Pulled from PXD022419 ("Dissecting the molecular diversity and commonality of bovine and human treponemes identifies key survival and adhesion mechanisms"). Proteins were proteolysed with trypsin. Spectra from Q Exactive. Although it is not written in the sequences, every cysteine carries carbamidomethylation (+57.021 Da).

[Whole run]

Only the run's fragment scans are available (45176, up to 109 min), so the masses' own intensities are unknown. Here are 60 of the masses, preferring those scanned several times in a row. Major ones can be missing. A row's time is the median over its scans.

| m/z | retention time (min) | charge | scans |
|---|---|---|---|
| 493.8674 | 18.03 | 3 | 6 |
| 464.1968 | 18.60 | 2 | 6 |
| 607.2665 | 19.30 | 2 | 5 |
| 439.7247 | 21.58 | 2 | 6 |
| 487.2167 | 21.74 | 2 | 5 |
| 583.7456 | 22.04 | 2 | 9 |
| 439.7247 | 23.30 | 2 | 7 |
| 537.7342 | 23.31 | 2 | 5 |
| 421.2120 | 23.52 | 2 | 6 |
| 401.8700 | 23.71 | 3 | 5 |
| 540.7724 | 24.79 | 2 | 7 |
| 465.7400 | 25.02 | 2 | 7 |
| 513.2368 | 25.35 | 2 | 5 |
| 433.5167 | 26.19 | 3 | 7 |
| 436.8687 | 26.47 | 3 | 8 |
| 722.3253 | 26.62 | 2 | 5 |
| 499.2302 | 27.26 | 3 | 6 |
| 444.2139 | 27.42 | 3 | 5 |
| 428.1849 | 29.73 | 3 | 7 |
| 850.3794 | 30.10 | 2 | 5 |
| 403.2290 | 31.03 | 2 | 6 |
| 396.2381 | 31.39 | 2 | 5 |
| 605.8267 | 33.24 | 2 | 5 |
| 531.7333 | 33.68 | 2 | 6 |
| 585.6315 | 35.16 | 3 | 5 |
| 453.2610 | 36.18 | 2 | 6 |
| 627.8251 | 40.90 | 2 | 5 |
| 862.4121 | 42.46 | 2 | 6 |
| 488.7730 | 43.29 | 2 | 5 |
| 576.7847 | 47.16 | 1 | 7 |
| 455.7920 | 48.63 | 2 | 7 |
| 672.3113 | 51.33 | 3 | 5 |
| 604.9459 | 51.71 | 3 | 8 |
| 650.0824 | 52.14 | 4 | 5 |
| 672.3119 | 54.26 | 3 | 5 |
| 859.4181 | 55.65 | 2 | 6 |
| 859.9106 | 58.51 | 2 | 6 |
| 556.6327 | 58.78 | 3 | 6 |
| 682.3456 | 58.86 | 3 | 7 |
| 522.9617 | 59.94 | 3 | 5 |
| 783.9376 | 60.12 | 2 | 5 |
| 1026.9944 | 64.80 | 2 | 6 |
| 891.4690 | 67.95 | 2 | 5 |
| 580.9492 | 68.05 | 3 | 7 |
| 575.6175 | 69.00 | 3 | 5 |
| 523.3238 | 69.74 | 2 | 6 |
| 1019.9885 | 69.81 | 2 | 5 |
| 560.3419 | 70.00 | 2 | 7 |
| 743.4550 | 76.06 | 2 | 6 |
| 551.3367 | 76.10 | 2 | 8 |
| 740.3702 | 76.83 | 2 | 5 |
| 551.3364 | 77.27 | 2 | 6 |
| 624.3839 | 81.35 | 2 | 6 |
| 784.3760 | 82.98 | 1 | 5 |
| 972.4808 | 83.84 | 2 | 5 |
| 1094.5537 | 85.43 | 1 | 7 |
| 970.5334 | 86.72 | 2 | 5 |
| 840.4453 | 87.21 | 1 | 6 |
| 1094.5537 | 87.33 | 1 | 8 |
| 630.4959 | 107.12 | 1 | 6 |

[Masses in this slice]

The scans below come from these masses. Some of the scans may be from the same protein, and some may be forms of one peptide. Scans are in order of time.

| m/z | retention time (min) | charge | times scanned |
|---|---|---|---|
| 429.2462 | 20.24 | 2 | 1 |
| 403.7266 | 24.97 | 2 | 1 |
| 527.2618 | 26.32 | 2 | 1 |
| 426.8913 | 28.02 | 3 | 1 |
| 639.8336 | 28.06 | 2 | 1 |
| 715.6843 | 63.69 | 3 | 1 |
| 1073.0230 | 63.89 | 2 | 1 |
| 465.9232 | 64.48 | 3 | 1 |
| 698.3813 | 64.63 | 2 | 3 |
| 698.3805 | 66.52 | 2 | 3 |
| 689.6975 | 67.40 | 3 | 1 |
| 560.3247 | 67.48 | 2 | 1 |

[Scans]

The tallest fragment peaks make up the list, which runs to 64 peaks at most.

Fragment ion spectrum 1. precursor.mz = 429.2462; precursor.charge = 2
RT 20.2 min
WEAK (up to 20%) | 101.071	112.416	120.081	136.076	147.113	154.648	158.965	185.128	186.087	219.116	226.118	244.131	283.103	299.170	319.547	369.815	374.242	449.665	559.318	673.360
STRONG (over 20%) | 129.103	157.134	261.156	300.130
Labelled peaks:
y1 147.113
y2 261.156
y3 374.242
y5 559.318
y6 673.360
b2 185.128
b3 299.170
y1-H2O 129.103
y2-NH3 244.131
a2 157.134
GQ internal 186.087
NGQ internal 300.130
Imm-Q 101.071
ID: ALNGQINK
Est. probability: 0.99

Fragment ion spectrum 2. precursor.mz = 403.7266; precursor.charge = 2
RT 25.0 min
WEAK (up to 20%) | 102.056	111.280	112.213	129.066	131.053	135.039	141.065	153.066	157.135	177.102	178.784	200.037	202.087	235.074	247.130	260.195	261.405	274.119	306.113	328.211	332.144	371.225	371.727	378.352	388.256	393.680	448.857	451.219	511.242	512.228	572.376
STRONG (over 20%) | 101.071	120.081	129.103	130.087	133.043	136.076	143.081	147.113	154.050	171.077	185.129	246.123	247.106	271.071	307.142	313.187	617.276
Labelled peaks:
y1 147.113
y2 260.195
y3 388.256
y5 572.376
b2 235.074
b3 306.113
y1-H2O 129.103
y1-NH3 130.087
y3-NH3 371.225
b2-CH4SO 171.077
parent-CH4SO(2+) 371.727
Imm-Q 101.071
ID: SM(ox)ALQIK
Est. probability: 0.98

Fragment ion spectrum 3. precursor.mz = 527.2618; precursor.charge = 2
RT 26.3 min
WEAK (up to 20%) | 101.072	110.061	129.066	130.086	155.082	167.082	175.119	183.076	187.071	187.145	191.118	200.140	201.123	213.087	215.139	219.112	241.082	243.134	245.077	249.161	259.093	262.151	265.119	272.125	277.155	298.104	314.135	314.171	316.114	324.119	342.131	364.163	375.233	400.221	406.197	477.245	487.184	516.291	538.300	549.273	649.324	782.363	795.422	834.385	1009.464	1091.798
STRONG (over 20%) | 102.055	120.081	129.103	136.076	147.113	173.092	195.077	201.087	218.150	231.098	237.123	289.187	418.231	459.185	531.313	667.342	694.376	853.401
Labelled peaks:
y1 147.113
y2 218.150
y3 289.187
y4 418.231
y5 531.313
y6 694.376
y7 795.422
b2 259.093
y1-H2O 129.103
y1-NH3 130.086
y2-H2O 200.140
y2-NH3 201.123
y4-H2O 400.221
b2-H2O 241.082
b3-H2O 342.131
a1 102.055
a2 231.098
IE-CO internal 215.139
TY-CO internal 237.123
IE internal 243.134
YI-CO internal 249.161
TY internal 265.119
YI internal 277.155
IEA internal 314.171
YIE internal 406.197
Imm-Y 136.076
ID: EETYIEAAK
Est. probability: 0.99
Apparently also in the isolation window: AEADEYISR, 2+, precursor 527.25. Ions: y1 175.119, b2 201.087, y2 262.151, b3 272.125, y3 375.233, y4 538.300, y5 667.342, y6 782.363, y7 853.401

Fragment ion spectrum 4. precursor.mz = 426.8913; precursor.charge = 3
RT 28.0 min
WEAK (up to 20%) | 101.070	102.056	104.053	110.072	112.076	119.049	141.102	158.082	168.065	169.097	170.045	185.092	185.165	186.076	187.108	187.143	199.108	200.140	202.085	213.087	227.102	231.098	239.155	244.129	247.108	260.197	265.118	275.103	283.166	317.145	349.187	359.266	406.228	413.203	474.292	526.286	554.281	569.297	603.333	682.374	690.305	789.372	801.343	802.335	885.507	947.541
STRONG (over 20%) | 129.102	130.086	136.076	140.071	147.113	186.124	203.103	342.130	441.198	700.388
Labelled peaks:
y1 147.113
y2 260.197
y3 359.266
y4 474.292
y5 603.333
y6 700.388
y8 885.507
b2 231.098
y1-H2O 129.102
y1-NH3 130.086
y6-H2O 682.374
y7-NH3(2+) 406.228
b2-H2O 213.087
a2 203.103
PED internal 342.130
YGK internal 349.187
PEDV internal 441.198
PEDVI internal 554.281
Imm-E 102.056
Imm-Y 136.076
ID: TEYGKPEDVIK
Est. probability: 0.99

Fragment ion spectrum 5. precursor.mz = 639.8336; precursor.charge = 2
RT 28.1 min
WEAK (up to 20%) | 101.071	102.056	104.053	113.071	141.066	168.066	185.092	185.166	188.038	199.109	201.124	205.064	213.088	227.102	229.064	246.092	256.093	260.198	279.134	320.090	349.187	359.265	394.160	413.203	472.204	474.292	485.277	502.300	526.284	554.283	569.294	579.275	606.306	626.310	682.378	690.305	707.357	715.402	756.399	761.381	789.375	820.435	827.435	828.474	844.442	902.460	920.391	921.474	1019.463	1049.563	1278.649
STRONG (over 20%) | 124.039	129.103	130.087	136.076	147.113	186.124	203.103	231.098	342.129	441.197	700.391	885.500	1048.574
The same neutral mass as scan 4, in a different charge state and at about the same time. Recurring here: scan 4's b2, y1, y2, y3, y4, y6 and y8.
Labelled peaks:
y1 147.113
y2 260.198
y3 359.265
y4 474.292
y6 700.391
y7 828.474
y8 885.500
y9 1048.574
b2 231.098
b3 394.160
b5 579.275
b8 920.391
b9 1019.463
y1-H2O 129.103
y1-NH3 130.087
y6-H2O 682.378
b2-H2O 213.088
a2 203.103
parent 1278.649
GK internal 186.124
PE-CO internal 199.109
PE internal 227.102
PED internal 342.129
YGK internal 349.187
PEDV internal 441.197
PEDVI internal 554.283
Imm-E 102.056
Imm-Y 136.076
ID: TEYGKPEDVIK
Est. probability: 0.99

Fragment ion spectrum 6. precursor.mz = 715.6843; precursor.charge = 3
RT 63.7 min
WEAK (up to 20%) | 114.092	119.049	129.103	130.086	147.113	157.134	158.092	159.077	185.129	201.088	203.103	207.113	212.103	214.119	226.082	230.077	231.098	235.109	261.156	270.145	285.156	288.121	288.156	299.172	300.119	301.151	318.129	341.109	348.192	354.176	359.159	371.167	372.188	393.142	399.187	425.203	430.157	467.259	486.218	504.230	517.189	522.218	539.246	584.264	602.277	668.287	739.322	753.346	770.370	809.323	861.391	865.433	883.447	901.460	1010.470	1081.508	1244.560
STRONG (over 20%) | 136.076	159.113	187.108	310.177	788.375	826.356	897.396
Labelled peaks:
y1 147.113
y2 310.177
y3 425.203
y4 539.246
y5 668.287
y6 739.322
y7 826.356
y8 897.396
y9 1010.470
y10 1081.508
y11 1244.560
b2 187.108
b3 288.156
b5 504.230
b8 788.375
b9 901.460
y1-H2O 129.103
y1-NH3 130.086
y4-NH3 522.218
y7-NH3 809.323
b3-H2O 270.145
b4-H2O 399.187
b5-H2O 486.218
b8-H2O 770.370
b9-H2O 883.447
a2 159.113
AL-CO internal 157.134
AS internal 159.077
AL internal 185.129
AE internal 201.088
TE-CO internal 203.103
YA-CO internal 207.113
VN internal 214.119
ND internal 230.077
TE internal 231.098
YA internal 235.109
VNA internal 285.156
SAE internal 288.121
NAL internal 299.172
TES-H2O internal 300.119
SVN internal 301.151
TES internal 318.129
ALY internal 348.192
ASAE internal 359.159
SVNA internal 372.188
NDY internal 393.142
AEND internal 430.157
Imm-Y 136.076
ID: SVTESVNALYALASAENDYK
Est. probability: 0.99

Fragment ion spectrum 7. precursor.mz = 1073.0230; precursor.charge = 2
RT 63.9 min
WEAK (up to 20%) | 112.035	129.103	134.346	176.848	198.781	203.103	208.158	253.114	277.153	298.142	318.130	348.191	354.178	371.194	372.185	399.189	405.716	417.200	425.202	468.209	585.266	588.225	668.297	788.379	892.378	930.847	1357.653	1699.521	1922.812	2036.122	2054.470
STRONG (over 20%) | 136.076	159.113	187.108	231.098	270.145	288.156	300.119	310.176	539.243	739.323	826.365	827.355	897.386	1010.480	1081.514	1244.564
Same neutral mass as scan 6, in a different charge state and at about the same time. The peaks in common include scan 6's y4, y5, y6, y7, y8, y9, y10 and y11.
Labelled peaks:
y2 310.176
y3 425.202
y4 539.243
y5 668.297
y6 739.323
y7 826.365
y8 897.386
y9 1010.480
y10 1081.514
y11 1244.564
y12 1357.653
b2 187.108
b3 288.156
b4 417.200
b8 788.379
y1-H2O 129.103
b3-H2O 270.145
b4-H2O 399.189
a2 159.113
TE-CO internal 203.103
TE internal 231.098
LY internal 277.153
TES-H2O internal 300.119
TES internal 318.130
ALY internal 348.191
SVNA internal 372.185
Imm-Y 136.076
ID: SVTESVNALYALASAENDYK
Est. probability: 0.99

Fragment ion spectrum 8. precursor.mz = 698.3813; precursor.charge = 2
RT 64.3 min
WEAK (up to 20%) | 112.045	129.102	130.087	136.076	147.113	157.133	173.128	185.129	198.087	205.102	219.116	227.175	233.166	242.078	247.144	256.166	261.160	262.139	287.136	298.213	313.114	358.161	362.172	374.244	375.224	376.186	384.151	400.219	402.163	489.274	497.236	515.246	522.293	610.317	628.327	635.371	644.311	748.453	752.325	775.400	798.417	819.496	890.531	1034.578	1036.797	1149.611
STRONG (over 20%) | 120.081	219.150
Labelled peaks:
y1 147.113
y2 262.139
y3 375.224
y4 522.293
y5 635.371
y6 748.453
y7 819.496
y8 890.531
y10 1034.578
y11 1149.611
b2 247.144
b3 362.172
y1-H2O 129.102
y1-NH3 130.087
a2 219.150
AL-CO internal 157.133
AL internal 185.129
LL internal 227.175
LF-CO internal 233.166
AAL internal 256.166
LF internal 261.160
GSAA internal 287.136
ALL internal 298.213
LLF internal 374.244
FLD internal 376.186
Imm-F 120.081
ID: FVDGSAALLFLDK
Est. probability: 0.99

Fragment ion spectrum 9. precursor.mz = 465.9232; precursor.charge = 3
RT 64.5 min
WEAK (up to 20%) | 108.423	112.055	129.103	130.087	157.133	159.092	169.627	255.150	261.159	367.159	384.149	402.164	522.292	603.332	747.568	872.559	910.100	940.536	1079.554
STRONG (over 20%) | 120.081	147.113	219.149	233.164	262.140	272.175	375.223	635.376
The same neutral mass as scan 8, at another charge and at about the same time. Recurring here: that scan's y1, y2, y3, y4 and y5.
Labelled peaks:
y1 147.113
y2 262.140
y3 375.223
y4 522.292
y5 635.376
y1-H2O 129.103
y1-NH3 130.087
a2 219.149
LF-CO internal 233.164
LF internal 261.159
Imm-F 120.081
ID: FVDGSAALLFLDK
Est. probability: 0.90

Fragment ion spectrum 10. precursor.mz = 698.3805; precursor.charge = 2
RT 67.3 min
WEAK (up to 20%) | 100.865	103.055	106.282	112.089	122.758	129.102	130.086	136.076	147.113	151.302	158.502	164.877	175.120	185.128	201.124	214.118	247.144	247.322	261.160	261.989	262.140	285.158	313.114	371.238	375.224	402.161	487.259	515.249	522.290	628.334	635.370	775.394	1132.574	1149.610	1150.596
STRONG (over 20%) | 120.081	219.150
The same neutral mass as scan 9, at another charge, but 3 min later. The peaks in common include scan 9's y1, y2, y3, y4 and y5.
Labelled peaks:
y1 147.113
y2 262.140
y3 375.224
y4 522.290
y5 635.370
y11 1149.610
b2 247.144
y1-H2O 129.102
y1-NH3 130.086
y11-NH3 1132.574
a2 219.150
AL internal 185.128
LF internal 261.160
Imm-F 120.081
ID: FVDGSAALLFLDK
Est. probability: 0.99

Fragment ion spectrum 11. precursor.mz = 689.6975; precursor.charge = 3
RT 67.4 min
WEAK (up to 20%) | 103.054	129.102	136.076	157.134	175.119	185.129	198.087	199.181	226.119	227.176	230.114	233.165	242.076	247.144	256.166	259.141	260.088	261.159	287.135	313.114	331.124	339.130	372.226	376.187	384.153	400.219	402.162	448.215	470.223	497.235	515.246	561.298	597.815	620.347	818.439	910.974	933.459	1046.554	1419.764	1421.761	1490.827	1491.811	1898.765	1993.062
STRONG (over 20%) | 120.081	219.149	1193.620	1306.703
Compared with scan 8, the neutral mass is about 671.32 Da heavier. Recurring here: that scan's b2. Shifted by that mass: scan 8's y1 to 818.439 (y7 here), y2 to 933.459 (y8 here), y3 to 1046.554 (y9 here), y4 to 1193.620 (y10 here), y5 to 1306.703 (y11 here).
Labelled peaks:
y4 448.215
y5 561.298
y7 818.439
y8 933.459
y9 1046.554
y10 1193.620
y11 1306.703
y12 1419.764
y13 1490.827
y17(2+) 910.974
b2 247.144
y2-NH3 287.135
a2 219.149
AL-CO internal 157.134
AL internal 185.129
LL-CO internal 199.181
LL internal 227.176
SAA internal 230.114
LF-CO internal 233.165
DGS-H2O internal 242.076
AAL internal 256.166
DGS internal 260.088
LF internal 261.159
DGSA internal 331.124
FLD internal 376.187
Imm-F 120.081
ID: FVDGSAALLFLDKELGSRE
Est. probability: 0.99

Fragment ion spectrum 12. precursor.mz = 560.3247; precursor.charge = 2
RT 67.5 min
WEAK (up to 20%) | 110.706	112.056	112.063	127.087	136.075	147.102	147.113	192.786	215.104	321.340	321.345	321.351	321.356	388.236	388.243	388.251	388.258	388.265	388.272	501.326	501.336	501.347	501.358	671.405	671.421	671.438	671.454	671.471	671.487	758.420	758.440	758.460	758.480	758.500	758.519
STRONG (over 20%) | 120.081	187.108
Labelled peaks:
y1 147.113
y4 388.258
y5 501.336
y7 671.438
y8 758.480
b2 215.104
a2 187.108
Imm-F 120.081
ID: DVFSGIIAGLK
Est. probability: 0.40
Competing matches: DVFSGLIAGLK - 0.40; none of these - 0.20
Mass alone cannot separate the I and L versions.

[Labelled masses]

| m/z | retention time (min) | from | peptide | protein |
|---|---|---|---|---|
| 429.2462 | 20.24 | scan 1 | ALNGQINK | Ferritin (S5ZL64) |
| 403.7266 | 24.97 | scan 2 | SM(ox)ALQIK | ABC transporter permease (A0A0B7H1P9) |
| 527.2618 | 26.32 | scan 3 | EETYIEAAK | ABC transporter permease (A0A0B7H1P9) |
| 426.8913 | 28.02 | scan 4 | TEYGKPEDVIK | Ferritin (S5ZL64) |
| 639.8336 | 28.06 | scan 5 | TEYGKPEDVIK | Ferritin (S5ZL64) |
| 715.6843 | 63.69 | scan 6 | SVTESVNALYALASAENDYK | Ferritin (S5ZL64) |
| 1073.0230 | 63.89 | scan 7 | SVTESVNALYALASAENDYK | Ferritin (S5ZL64) |
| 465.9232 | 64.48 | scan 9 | FVDGSAALLFLDK | Ferritin (S5ZL64) |
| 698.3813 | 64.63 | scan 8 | FVDGSAALLFLDK | Ferritin (S5ZL64) |
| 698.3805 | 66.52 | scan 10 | FVDGSAALLFLDK | Ferritin (S5ZL64) |
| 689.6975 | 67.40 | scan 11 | FVDGSAALLFLDKELGSRE | Ferritin (S5ZL64) |
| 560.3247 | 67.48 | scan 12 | DVFSGIIAGLK (only a guess) | ABC transporter permease (A0A0B7H1P9), if the peptide is right |

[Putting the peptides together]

- Scans 1, 4, 5, 6, 7, 8, 9, 10 and 11: 5 peptides of Ferritin (TPE_0821, S5ZL64, Treponema pedis). These scans cover residues 9-16, 78-88, 96-115 and 143-161 of its 161 residues.
- Scans 2 and 3: 2 peptides of ABC transporter permease (FUT82_05585, A0A0B7H1P9, Treponema phagedenis). These scans cover residues 345-360 of its 466 residues. Scan 12 may belong here too.